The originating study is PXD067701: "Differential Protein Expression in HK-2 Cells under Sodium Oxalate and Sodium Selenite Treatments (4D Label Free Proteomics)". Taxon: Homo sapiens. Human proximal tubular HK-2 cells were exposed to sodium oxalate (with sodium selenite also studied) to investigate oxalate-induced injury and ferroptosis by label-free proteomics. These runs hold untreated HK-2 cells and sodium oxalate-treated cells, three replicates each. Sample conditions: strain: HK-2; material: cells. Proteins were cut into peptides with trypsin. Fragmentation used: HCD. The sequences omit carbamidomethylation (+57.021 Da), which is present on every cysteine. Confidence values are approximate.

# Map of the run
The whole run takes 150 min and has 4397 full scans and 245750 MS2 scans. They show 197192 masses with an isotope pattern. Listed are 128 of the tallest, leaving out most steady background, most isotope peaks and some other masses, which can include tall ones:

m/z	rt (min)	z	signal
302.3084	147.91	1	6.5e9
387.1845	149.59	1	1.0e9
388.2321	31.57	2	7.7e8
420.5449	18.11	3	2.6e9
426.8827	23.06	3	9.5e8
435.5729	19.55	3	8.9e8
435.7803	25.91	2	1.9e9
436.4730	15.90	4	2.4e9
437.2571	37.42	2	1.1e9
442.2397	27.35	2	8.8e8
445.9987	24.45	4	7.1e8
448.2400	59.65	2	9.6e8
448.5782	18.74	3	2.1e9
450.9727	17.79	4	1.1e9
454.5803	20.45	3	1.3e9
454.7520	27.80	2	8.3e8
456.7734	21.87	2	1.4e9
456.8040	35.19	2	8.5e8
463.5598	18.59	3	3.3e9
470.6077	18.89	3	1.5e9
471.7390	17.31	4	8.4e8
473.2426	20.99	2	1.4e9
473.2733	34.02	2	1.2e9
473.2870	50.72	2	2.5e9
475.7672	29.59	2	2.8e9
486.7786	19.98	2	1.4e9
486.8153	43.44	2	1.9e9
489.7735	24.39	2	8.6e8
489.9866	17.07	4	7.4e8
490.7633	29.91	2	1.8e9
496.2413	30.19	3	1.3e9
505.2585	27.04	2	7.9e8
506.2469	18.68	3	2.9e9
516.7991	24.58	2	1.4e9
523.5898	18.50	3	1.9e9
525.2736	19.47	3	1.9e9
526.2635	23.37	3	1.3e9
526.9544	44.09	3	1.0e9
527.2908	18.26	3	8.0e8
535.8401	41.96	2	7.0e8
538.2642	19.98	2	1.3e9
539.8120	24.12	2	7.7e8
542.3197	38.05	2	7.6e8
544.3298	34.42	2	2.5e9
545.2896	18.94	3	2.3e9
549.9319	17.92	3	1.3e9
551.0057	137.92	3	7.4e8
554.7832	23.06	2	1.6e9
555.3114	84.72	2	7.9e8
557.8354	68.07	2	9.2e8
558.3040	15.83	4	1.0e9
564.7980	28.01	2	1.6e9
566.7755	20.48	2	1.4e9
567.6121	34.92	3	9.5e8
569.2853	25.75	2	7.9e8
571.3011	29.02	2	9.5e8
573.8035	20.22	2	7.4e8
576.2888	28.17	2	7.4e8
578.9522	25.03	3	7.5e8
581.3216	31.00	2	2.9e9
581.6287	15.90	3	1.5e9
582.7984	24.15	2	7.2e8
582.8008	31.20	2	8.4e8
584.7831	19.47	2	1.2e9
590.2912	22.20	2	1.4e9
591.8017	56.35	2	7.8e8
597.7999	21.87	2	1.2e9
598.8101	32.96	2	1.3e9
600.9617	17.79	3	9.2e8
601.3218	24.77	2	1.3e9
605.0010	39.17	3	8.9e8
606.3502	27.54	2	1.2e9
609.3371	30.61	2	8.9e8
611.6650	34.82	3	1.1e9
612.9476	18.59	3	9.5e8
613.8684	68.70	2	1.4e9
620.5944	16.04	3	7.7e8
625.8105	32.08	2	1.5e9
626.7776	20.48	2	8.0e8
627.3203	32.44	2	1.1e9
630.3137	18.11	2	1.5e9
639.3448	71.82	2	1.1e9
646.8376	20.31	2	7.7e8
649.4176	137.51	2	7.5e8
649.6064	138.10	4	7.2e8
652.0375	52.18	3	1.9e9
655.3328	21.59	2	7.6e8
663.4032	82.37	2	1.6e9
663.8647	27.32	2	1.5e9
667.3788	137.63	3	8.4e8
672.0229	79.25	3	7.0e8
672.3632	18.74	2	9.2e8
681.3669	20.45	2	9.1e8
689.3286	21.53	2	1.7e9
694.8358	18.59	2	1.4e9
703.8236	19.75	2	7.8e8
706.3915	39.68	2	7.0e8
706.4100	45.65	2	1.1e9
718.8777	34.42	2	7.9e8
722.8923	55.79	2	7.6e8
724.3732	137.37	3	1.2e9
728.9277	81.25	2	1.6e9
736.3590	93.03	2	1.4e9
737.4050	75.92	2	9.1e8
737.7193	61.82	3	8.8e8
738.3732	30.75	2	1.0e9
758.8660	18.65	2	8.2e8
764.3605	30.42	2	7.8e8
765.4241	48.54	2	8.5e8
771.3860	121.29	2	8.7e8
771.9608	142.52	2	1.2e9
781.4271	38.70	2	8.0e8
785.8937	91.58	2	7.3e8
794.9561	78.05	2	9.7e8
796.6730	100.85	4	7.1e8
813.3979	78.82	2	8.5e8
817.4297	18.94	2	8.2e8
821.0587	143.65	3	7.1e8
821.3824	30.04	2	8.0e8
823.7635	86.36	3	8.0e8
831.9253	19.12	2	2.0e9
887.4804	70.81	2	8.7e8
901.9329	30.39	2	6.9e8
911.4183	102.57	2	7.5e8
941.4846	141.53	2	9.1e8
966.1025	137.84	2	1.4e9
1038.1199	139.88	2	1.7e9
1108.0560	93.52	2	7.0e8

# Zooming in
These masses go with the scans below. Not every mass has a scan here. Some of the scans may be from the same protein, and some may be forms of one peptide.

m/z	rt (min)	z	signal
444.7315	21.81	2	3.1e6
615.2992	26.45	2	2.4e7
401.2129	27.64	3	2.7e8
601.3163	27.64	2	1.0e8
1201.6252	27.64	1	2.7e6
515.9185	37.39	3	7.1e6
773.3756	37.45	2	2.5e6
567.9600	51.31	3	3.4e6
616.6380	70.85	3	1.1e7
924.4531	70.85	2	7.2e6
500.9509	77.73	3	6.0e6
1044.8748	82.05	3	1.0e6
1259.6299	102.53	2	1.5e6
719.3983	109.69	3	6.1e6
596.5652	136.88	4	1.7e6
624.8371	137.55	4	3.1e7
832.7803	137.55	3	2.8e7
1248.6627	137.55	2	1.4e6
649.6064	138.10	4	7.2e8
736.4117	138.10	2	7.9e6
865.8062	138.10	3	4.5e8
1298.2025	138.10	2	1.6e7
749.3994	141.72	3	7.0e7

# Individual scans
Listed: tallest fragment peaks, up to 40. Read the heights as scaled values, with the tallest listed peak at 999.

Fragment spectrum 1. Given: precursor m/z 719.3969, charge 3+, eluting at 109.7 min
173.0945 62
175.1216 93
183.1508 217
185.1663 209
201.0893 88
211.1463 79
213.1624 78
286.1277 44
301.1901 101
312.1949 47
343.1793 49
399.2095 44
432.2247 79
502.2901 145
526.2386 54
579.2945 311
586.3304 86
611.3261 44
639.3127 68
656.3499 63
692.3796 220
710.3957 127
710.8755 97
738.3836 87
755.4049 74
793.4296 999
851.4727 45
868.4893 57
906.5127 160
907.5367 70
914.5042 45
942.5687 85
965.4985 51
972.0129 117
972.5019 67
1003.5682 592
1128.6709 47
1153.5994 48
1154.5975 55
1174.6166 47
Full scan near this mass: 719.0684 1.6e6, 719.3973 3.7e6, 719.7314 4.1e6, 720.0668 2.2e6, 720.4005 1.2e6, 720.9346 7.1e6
Leading candidate: AENGK[+43.0058]LVINGNPITIFQER
Match confidence: likely
Next best: [+43.0058]-AENGKLVINGNPITIFQER - long shot
These differ only in where the modification sits.
From: Glyceraldehyde-3-phosphate dehydrogenase (GAPDH, P04406)
Interpreted peaks, assuming the first:
mz,ion
173.0945,a2
175.1216,y1
183.1508,internal PI-CO
185.1663,internal LV-CO
201.0893,b2
211.1463,internal PI
213.1624,internal LV
312.1949,internal PIT
432.2247,y3
502.2901,y8++
579.2945,y4
639.3127,b6-NH3
656.3499,b6
692.3796,y5
738.3836,b7-NH3
755.4049,b7
793.4296,y6
851.4727,b8-NH3
868.4893,b8
906.5127,y7
1003.5682,y8
1153.5994,b11
1154.5975,b11 iso1

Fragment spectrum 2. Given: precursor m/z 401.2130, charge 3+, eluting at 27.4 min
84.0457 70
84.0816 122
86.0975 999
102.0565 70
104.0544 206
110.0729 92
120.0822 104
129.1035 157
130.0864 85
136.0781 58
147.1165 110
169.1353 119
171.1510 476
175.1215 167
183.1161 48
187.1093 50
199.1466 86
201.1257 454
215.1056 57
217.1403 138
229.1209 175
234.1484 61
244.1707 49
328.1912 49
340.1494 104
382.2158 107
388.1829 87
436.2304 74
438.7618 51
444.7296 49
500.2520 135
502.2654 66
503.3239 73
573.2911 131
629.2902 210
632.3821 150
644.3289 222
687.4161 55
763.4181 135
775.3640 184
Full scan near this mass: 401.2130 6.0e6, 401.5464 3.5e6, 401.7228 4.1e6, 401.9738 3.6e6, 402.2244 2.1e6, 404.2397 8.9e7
Leading candidate: VVDLMAHMASK
Match confidence: near certain
From: Glyceraldehyde-3-phosphate dehydrogenase (GAPDH, P04406)
Interpreted peaks:
mz,ion
84.0816,Imm-K-NH3
86.0975,Imm-L/I
104.0544,Imm-M
110.0729,Imm-H
129.1035,y1-H2O
130.0864,y1-NH3
147.1165,y1
171.1510,a2
187.1093,internal VD-CO
199.1466,b2
201.1257,internal DL-CO
215.1056,internal VD
229.1209,internal DL
234.1484,y2
328.1912,internal VDL
340.1494,internal MAH
388.1829,y7++
436.2304,y4
444.7296,y8++
573.2911,y5
644.3289,y6
775.3640,y7

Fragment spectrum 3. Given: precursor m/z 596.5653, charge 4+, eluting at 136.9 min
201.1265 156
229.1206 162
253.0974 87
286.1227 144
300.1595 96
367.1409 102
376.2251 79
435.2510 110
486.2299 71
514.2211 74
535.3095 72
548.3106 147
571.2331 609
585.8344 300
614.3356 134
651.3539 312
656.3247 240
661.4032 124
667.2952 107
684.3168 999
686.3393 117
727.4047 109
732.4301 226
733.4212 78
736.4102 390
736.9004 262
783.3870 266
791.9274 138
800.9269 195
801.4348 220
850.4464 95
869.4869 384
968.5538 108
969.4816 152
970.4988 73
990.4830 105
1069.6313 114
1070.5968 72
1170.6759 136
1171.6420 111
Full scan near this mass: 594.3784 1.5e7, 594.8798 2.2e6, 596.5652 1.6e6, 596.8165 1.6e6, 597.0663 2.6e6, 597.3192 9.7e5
Leading candidate: HDNFGIVEGLMTTVHAITATQK
Match confidence: near certain
From: Glyceraldehyde-3-phosphate dehydrogenase (GAPDH, P04406)
Interpreted peaks:
mz,ion
201.1265,internal TV
229.1206,internal VE
253.0974,b2
286.1227,b5++
300.1595,internal EGL
367.1409,b3
376.2251,y3
435.2510,y8++
535.3095,y10++
548.3106,y5
571.2331,b5
585.8344,y11++
651.3539,y12++
656.3247,a6
661.4032,y6
667.2952,b6-NH3
684.3168,b6
727.4047,y14-H2O++
732.4301,y7
736.4102,y14++
783.3870,b7
791.9274,y15-H2O++
800.9269,y15++
801.4348,y15++ iso1
869.4869,y8
968.5538,y9
1170.6759,y11

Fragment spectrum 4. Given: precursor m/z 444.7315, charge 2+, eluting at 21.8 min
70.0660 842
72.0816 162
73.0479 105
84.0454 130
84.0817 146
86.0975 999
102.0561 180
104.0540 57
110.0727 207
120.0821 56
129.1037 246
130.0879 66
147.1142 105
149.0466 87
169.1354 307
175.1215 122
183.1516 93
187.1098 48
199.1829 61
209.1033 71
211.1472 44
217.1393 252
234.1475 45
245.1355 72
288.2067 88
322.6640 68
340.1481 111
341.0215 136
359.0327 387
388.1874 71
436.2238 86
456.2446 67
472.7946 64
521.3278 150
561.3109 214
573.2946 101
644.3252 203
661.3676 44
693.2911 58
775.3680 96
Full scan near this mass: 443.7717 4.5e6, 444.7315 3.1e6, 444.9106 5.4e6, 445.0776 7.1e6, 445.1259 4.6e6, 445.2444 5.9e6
Relative to scan 2, this peptide measures about 313.17 Da lighter. Shared peaks include that scan's y1, y2, y4, y6, y7 and y7++.
Leading candidate: LMAHMASK
Match confidence: near certain
From: Glyceraldehyde-3-phosphate dehydrogenase (GAPDH, P04406)
Interpreted peaks:
mz,ion
84.0817,Imm-K-NH3
86.0975,Imm-L/I
104.0540,Imm-M
110.0727,Imm-H
129.1037,y1-H2O
130.0879,y1-NH3
147.1142,y1
217.1393,a2
234.1475,y2
245.1355,b2
322.6640,y6++
340.1481,internal MAH
388.1874,y7++
436.2238,y4
644.3252,y6
775.3680,y7

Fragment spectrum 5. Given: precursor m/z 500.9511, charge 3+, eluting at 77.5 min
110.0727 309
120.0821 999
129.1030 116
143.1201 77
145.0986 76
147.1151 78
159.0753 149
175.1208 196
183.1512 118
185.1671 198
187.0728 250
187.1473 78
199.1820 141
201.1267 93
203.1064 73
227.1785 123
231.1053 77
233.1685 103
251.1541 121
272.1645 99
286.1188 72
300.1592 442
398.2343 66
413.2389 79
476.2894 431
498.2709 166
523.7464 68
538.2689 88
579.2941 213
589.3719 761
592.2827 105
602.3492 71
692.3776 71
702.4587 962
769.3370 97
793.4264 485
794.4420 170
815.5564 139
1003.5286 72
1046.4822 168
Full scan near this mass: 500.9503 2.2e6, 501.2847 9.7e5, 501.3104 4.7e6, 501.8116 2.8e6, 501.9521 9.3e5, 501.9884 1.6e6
Leading candidate: VINGNPITIFQER
Match confidence: very likely
From: Glyceraldehyde-3-phosphate dehydrogenase (GAPDH, P04406)
Interpreted peaks:
mz,ion
120.0821,Imm-F
175.1208,y1
185.1671,a2
286.1188,internal NGN
498.2709,b5
579.2941,y4
692.3776,y5
793.4264,y6

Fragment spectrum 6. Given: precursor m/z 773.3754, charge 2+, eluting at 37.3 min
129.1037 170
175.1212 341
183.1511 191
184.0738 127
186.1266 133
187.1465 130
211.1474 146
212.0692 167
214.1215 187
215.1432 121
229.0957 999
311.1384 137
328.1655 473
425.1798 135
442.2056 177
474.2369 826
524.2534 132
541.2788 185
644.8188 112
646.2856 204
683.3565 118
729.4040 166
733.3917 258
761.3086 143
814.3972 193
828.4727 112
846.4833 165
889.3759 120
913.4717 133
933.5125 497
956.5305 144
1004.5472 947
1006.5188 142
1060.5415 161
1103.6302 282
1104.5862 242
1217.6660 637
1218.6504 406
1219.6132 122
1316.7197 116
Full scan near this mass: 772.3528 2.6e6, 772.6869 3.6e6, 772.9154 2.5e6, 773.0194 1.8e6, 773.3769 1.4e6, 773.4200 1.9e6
Leading candidate: ADAPMFVMGVNHEK
Match confidence: very likely
From: Glyceraldehyde-3-phosphate dehydrogenase (GAPDH, P04406)
Interpreted peaks:
mz,ion
129.1037,y1-H2O
644.8188,y11++
683.3565,y6
814.3972,y7
913.4717,y8
1060.5415,y9

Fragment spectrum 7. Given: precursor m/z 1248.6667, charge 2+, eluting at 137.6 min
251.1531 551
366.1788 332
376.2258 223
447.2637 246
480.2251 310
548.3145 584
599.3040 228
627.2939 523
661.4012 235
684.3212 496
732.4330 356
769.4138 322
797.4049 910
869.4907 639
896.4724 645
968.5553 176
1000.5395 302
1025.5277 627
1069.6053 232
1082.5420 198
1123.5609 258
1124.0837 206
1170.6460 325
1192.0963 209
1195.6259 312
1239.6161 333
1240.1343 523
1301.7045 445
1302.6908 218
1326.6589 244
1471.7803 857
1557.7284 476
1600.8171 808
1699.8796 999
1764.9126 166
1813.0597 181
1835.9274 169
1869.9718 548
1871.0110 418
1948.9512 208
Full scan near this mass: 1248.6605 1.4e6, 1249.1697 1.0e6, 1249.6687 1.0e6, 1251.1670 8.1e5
Against scan 3, this peptide measures about 113.09 Da heavier. The peaks in common include that scan's y3, y5, y6, y7, y8 and y9. Shifted by that mass: scan 3's b2 to 366.1788 (b3 here), b3 to 480.2251 (b4 here), b5 to 684.3212 (b6 here), b6 to 797.4049 (b7 here), b7 to 896.4724 (b8 here).
Leading candidate: IHDNFGIVEGLMTTVHAITATQK
Match confidence: near certain
From: Glyceraldehyde-3-phosphate dehydrogenase (GAPDH, P04406)
Interpreted peaks:
mz,ion
251.1531,b2
366.1788,b3
376.2258,y3
447.2637,y4
480.2251,b4
548.3145,y5
627.2939,b5
661.4012,y6
684.3212,b6
732.4330,y7
797.4049,b7
869.4907,y8
896.4724,b8
968.5553,y9
1000.5395,y19-NH3++
1025.5277,b19++
1069.6053,y10
1082.5420,b10
1123.5609,y21++
1170.6460,y11
1192.0963,y22++
1195.6259,b11
1240.1343,parent-NH3++
1301.7045,y12
1326.6589,b12
1471.7803,y14
1600.8171,y15
1699.8796,y16
1764.9126,b16
1835.9274,b17

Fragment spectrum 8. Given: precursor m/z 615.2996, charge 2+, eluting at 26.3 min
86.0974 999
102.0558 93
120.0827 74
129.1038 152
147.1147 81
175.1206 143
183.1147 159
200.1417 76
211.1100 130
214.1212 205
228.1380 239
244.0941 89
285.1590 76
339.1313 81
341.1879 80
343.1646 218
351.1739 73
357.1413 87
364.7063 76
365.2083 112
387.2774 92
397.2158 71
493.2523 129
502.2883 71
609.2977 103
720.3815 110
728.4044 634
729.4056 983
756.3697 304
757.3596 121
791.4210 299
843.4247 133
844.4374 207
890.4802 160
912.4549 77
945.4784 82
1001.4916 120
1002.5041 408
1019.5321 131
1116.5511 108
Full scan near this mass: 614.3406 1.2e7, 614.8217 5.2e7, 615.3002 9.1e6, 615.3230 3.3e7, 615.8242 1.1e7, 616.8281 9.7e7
Leading candidate: ESTGVFTTMEK
Match confidence: likely
From: Glyceraldehyde-3-phosphate dehydrogenase (GAPDH, P04406), if the peptide is right
Interpreted peaks:
mz,ion
102.0558,a1
120.0827,Imm-F
129.1038,y1-H2O
147.1147,y1
357.1413,b4-H2O
609.2977,y5
756.3697,y6
912.4549,y8

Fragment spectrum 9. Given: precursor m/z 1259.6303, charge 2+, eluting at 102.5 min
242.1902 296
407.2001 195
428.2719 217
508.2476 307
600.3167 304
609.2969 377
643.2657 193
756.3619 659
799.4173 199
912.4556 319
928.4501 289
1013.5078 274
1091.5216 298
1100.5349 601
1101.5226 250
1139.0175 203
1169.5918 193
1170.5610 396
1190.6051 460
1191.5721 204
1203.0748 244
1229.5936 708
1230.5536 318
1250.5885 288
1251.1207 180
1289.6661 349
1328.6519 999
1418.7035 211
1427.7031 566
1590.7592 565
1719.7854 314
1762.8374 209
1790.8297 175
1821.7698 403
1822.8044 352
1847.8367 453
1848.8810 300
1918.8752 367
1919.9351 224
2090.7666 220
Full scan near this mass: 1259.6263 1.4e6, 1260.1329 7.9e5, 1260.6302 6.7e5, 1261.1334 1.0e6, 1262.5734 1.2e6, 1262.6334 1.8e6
Leading candidate: IKWGDAGAEYVVESTGVFTTMEK
Match confidence: near certain
From: Glyceraldehyde-3-phosphate dehydrogenase (GAPDH, P04406)
Interpreted peaks:
mz,ion
242.1902,b2
407.2001,y3
428.2719,b3
508.2476,y4
600.3167,b5
609.2969,y5
756.3619,y6
799.4173,b8
912.4556,y8
928.4501,b9
1013.5078,y9
1091.5216,b10
1100.5349,y10
1139.0175,y21++
1190.6051,b11
1203.0748,y22++
1229.5936,y11
1250.5885,parent-H2O++
1251.1207,parent-NH3++
1289.6661,b12
1328.6519,y12
1418.7035,b13
1427.7031,y13
1590.7592,y14
1719.7854,y15
1762.8374,b17
1790.8297,y16
1847.8367,y17
1918.8752,y18

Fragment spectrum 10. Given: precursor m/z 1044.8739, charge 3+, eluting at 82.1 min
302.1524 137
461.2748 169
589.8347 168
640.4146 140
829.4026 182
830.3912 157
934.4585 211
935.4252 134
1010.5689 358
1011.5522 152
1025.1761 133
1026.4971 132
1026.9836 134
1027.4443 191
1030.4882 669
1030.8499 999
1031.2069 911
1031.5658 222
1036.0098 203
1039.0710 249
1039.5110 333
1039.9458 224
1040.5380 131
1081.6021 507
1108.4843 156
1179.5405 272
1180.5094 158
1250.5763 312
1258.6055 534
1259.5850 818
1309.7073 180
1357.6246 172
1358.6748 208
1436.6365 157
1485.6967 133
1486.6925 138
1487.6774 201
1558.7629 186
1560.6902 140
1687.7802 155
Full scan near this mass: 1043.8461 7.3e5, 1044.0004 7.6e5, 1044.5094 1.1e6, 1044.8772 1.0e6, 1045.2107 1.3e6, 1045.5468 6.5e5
Leading candidate: RVIISAPSADAPMFVMGVNHEK[+43.0058]YDNSLK
Match confidence: long shot
From: Glyceraldehyde-3-phosphate dehydrogenase (GAPDH, P04406), if the peptide is right
Interpreted peaks:
mz,ion
461.2748,y4
589.8347,b12++
640.4146,b6
830.3912,y14-NH3++
1010.5689,b10
1026.4971,y17++
1039.5110,y8
1081.6021,b11
1309.7073,b13

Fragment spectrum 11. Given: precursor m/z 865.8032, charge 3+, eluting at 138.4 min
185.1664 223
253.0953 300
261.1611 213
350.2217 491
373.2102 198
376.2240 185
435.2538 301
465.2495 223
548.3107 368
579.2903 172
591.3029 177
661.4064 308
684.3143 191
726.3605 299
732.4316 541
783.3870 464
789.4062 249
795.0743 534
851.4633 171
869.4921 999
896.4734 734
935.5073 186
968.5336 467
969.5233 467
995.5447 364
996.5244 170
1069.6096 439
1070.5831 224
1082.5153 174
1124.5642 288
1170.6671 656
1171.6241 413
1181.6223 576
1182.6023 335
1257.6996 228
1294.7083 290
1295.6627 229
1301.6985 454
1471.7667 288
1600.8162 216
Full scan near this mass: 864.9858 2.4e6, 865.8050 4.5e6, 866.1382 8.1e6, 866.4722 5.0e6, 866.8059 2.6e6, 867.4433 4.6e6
Compared with scan 7, the neutral mass is about 99.07 Da heavier. The peaks in common include that scan's y7, y8, y9, y10, y11, y12, y14 and y15. Moved by the same mass: scan 7's b2 to 350.2217 (b3 here), b3 to 465.2495 (b4 here), b4 to 579.2903 (b5 here), b5 to 726.3605 (b6 here), b6 to 783.3870 (b7 here).
Leading candidate: VIHDNFGIVEGLMTTVHAITATQK
Match confidence: near certain
From: Glyceraldehyde-3-phosphate dehydrogenase (GAPDH, P04406)
Interpreted peaks:
mz,ion
185.1664,a2
253.0953,internal HD
350.2217,b3
376.2240,y3
435.2538,y8++
465.2495,b4
548.3107,y5
579.2903,b5
591.3029,b11++
661.4064,y6
726.3605,b6
732.4316,y7
783.3870,b7
851.4633,y8-H2O
869.4921,y8
896.4734,b8
935.5073,y18++
968.5336,y9
995.5447,b9
1069.6096,y10
1124.5642,b10
1170.6671,y11
1181.6223,b11
1294.7083,b12
1301.6985,y12
1471.7667,y14
1600.8162,y15

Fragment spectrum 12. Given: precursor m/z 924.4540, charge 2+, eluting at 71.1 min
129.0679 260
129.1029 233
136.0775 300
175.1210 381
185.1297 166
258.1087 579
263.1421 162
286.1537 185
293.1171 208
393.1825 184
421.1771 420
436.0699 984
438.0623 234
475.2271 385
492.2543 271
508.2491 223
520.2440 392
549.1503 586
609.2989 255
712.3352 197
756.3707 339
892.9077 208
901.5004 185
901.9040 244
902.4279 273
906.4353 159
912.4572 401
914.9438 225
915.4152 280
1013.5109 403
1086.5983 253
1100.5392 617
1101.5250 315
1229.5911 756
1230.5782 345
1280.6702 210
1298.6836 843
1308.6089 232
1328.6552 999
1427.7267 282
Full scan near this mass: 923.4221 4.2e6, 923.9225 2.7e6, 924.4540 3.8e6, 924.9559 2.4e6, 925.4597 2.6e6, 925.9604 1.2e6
Against scan 9, the neutral mass is about 670.35 Da lighter. Shared peaks include scan 9's y5, y6, y8, y9, y10, y11, y12 and y13. Shifted by that mass: that scan's b8 to 129.0679 (b2 here), b10 to 421.1771 (b4 here), b11 to 520.2440 (b5 here).
Leading candidate: GAEYVVESTGVFTTMEK
Match confidence: near certain
From: Glyceraldehyde-3-phosphate dehydrogenase (GAPDH, P04406)
Interpreted peaks:
mz,ion
129.0679,b2
129.1029,y1-H2O
136.0775,Imm-Y
258.1087,b3
263.1421,internal YV
293.1171,internal EY
393.1825,a4
421.1771,b4
492.2543,a5
508.2491,y4
520.2440,b5
609.2989,y5
756.3707,y6
912.4572,y8
1013.5109,y9
1100.5392,y10
1229.5911,y11
1328.6552,y12
1427.7267,y13

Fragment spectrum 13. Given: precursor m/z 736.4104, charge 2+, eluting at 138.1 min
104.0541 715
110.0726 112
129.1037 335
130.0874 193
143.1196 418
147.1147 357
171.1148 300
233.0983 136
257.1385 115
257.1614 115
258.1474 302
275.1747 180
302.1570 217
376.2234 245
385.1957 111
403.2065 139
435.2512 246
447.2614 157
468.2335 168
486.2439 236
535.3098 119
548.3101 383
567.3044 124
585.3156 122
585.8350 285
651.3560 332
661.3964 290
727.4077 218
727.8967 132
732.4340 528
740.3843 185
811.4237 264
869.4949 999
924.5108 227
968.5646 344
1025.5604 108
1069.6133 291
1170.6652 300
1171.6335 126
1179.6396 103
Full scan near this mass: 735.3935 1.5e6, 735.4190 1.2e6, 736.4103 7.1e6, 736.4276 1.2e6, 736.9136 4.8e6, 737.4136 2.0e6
Compared with scan 3, the neutral mass is about 911.43 Da lighter. Recurring here: scan 3's y7, y8, y8++, y9, y10++, y11, y11++ and y12++.
Leading candidate: GLMTTVHAITATQK
Match confidence: near certain
From: Glyceraldehyde-3-phosphate dehydrogenase (GAPDH, P04406)
Interpreted peaks:
mz,ion
104.0541,Imm-M
110.0726,Imm-H
129.1037,y1-H2O
130.0874,y1-NH3
143.1196,a2
147.1147,y1
171.1148,b2
233.0983,internal MT
258.1474,y2-NH3
275.1747,y2
302.1570,b3
376.2234,y3
385.1957,b4-H2O
403.2065,b4
435.2512,y8++
447.2614,y4
486.2439,b5-H2O
535.3098,y10++
548.3101,y5
585.3156,b6-H2O
585.8350,y11++
651.3560,y12++
661.3964,y6
727.4077,parent-H2O++
727.8967,parent-NH3++
732.4340,y7
740.3843,b7
811.4237,b8
869.4949,y8
924.5108,b9
968.5646,y9
1025.5604,b10
1069.6133,y10
1170.6652,y11
1179.6396,b12-H2O

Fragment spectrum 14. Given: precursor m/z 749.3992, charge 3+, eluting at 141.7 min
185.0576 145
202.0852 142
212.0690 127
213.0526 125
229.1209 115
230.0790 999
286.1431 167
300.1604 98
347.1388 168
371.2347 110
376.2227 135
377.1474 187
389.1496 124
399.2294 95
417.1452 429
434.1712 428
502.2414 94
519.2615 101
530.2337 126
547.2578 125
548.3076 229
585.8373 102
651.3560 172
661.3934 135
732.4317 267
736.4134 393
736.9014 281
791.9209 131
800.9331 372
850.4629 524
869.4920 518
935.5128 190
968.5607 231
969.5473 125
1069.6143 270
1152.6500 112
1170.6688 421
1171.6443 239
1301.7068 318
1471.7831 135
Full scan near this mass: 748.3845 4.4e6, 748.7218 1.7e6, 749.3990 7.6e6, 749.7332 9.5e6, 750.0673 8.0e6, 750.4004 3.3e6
Relative to scan 3, the neutral mass is about 137.06 Da lighter. Recurring here: that scan's y7, y8, y9, y11, y11++, y12++, y14++ and y15++. Shifted by that mass: scan 3's b3 to 230.0790 (b2 here), b5 to 434.1712 (b4 here), b6 to 547.2578 (b5 here).
Leading candidate: DNFGIVEGLMTTVHAITATQK
Match confidence: near certain
From: Glyceraldehyde-3-phosphate dehydrogenase (GAPDH, P04406)
Interpreted peaks:
mz,ion
202.0852,a2
212.0690,b2-H2O
213.0526,b2-NH3
229.1209,internal VE
230.0790,b2
286.1431,internal VEG
300.1604,internal EGL
376.2227,y3
377.1474,b3
399.2294,internal GIVE
417.1452,b4-NH3
434.1712,b4
519.2615,a5
530.2337,b5-NH3
547.2578,b5
548.3076,y5
585.8373,y11++
651.3560,y12++
661.3934,y6
732.4317,y7
736.4134,y14++
791.9209,y15-H2O++
800.9331,y15++
850.4629,y16++
869.4920,y8
935.5128,y18++
968.5607,y9
1069.6143,y10
1152.6500,y11-H2O
1170.6688,y11
1301.7068,y12
1471.7831,y14

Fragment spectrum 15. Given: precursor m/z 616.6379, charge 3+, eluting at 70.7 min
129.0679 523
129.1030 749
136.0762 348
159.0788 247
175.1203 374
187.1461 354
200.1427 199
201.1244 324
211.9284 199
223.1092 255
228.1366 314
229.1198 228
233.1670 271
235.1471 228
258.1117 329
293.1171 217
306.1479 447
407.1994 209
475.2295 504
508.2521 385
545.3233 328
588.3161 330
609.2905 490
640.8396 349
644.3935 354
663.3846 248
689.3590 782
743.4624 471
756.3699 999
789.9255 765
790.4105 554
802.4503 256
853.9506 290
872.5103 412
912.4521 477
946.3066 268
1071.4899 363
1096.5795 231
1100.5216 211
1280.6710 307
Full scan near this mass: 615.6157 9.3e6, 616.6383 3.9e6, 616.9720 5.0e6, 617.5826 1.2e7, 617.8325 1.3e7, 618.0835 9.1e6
The same neutral mass as scan 12, in a different charge state and at about the same time. Shared peaks include that scan's b2, b3, y4, y5, y6, y8 and y10.
Leading candidate: GAEYVVESTGVFTTMEK
Match confidence: near certain
From: Glyceraldehyde-3-phosphate dehydrogenase (GAPDH, P04406)
Interpreted peaks:
mz,ion
129.0679,b2
129.1030,y1-H2O
136.0762,Imm-Y
258.1117,b3
407.1994,y3
508.2521,y4
609.2905,y5
756.3699,y6
912.4521,y8
1100.5216,y10

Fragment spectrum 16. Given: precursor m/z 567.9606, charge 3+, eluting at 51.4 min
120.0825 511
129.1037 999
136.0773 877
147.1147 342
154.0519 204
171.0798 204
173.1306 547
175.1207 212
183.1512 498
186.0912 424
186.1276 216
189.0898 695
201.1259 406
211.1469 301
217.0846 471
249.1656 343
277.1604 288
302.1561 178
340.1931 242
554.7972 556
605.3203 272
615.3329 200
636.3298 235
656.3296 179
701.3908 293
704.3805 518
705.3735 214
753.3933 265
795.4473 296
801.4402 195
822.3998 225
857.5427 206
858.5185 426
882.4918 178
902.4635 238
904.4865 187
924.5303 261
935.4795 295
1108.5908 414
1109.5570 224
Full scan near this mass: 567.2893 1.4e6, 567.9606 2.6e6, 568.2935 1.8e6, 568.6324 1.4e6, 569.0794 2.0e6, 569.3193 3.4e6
Leading candidate: SEYLTPEEMVTFKK
Match confidence: very likely
From: U4/U6.U5 tri-snRNP-associated protein 1 (SART1, O43290)
Interpreted peaks:
mz,ion
120.0825,Imm-F
129.1037,y1-H2O
136.0773,Imm-Y
147.1147,y1
189.0898,a2
217.0846,b2
554.7972,y9++
605.3203,y10++
882.4918,y7
1108.5908,y9

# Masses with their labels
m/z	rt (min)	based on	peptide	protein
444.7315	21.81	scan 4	LMAHMASK	GAPDH
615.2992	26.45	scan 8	ESTGVFTTMEK (uncertain)	GAPDH, if the peptide is right
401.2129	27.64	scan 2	VVDLMAHMASK	GAPDH
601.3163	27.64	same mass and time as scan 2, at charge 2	VVDLMAHMASK	GAPDH
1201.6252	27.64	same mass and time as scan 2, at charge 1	VVDLMAHMASK	GAPDH
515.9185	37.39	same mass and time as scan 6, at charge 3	ADAPMFVMGVNHEK	GAPDH
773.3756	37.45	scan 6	ADAPMFVMGVNHEK	GAPDH
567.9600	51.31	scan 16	SEYLTPEEMVTFKK	SART1
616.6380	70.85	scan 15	GAEYVVESTGVFTTMEK	GAPDH
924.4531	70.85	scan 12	GAEYVVESTGVFTTMEK	GAPDH
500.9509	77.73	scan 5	VINGNPITIFQER	GAPDH
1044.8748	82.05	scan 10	RVIISAPSADAPMFVMGVNHEK[+43.0058]YDNSLK (only a guess)	GAPDH, if the peptide is right
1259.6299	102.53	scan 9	IKWGDAGAEYVVESTGVFTTMEK	GAPDH
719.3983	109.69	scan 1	AENGK[+43.0058]LVINGNPITIFQER (site uncertain)	GAPDH
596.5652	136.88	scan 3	HDNFGIVEGLMTTVHAITATQK	GAPDH
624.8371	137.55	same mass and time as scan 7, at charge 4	IHDNFGIVEGLMTTVHAITATQK	GAPDH
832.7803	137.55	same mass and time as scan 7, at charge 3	IHDNFGIVEGLMTTVHAITATQK	GAPDH
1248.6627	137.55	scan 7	IHDNFGIVEGLMTTVHAITATQK	GAPDH
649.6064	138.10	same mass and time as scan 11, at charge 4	VIHDNFGIVEGLMTTVHAITATQK	GAPDH
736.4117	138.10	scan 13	GLMTTVHAITATQK	GAPDH
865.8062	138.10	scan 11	VIHDNFGIVEGLMTTVHAITATQK	GAPDH
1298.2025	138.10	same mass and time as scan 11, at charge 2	VIHDNFGIVEGLMTTVHAITATQK	GAPDH
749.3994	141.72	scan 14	DNFGIVEGLMTTVHAITATQK	GAPDH

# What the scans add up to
- Scans 1, 2, 3, 4, 5, 6, 7, 9, 11, 12, 13, 14 and 15: 12 peptides of Glyceraldehyde-3-phosphate dehydrogenase (GAPDH, P04406). These scans cover residues 62-80, 85-107, 126-139, 163-186 and 324-334 of its 335 residues. Scans 8 and 10 may belong here too.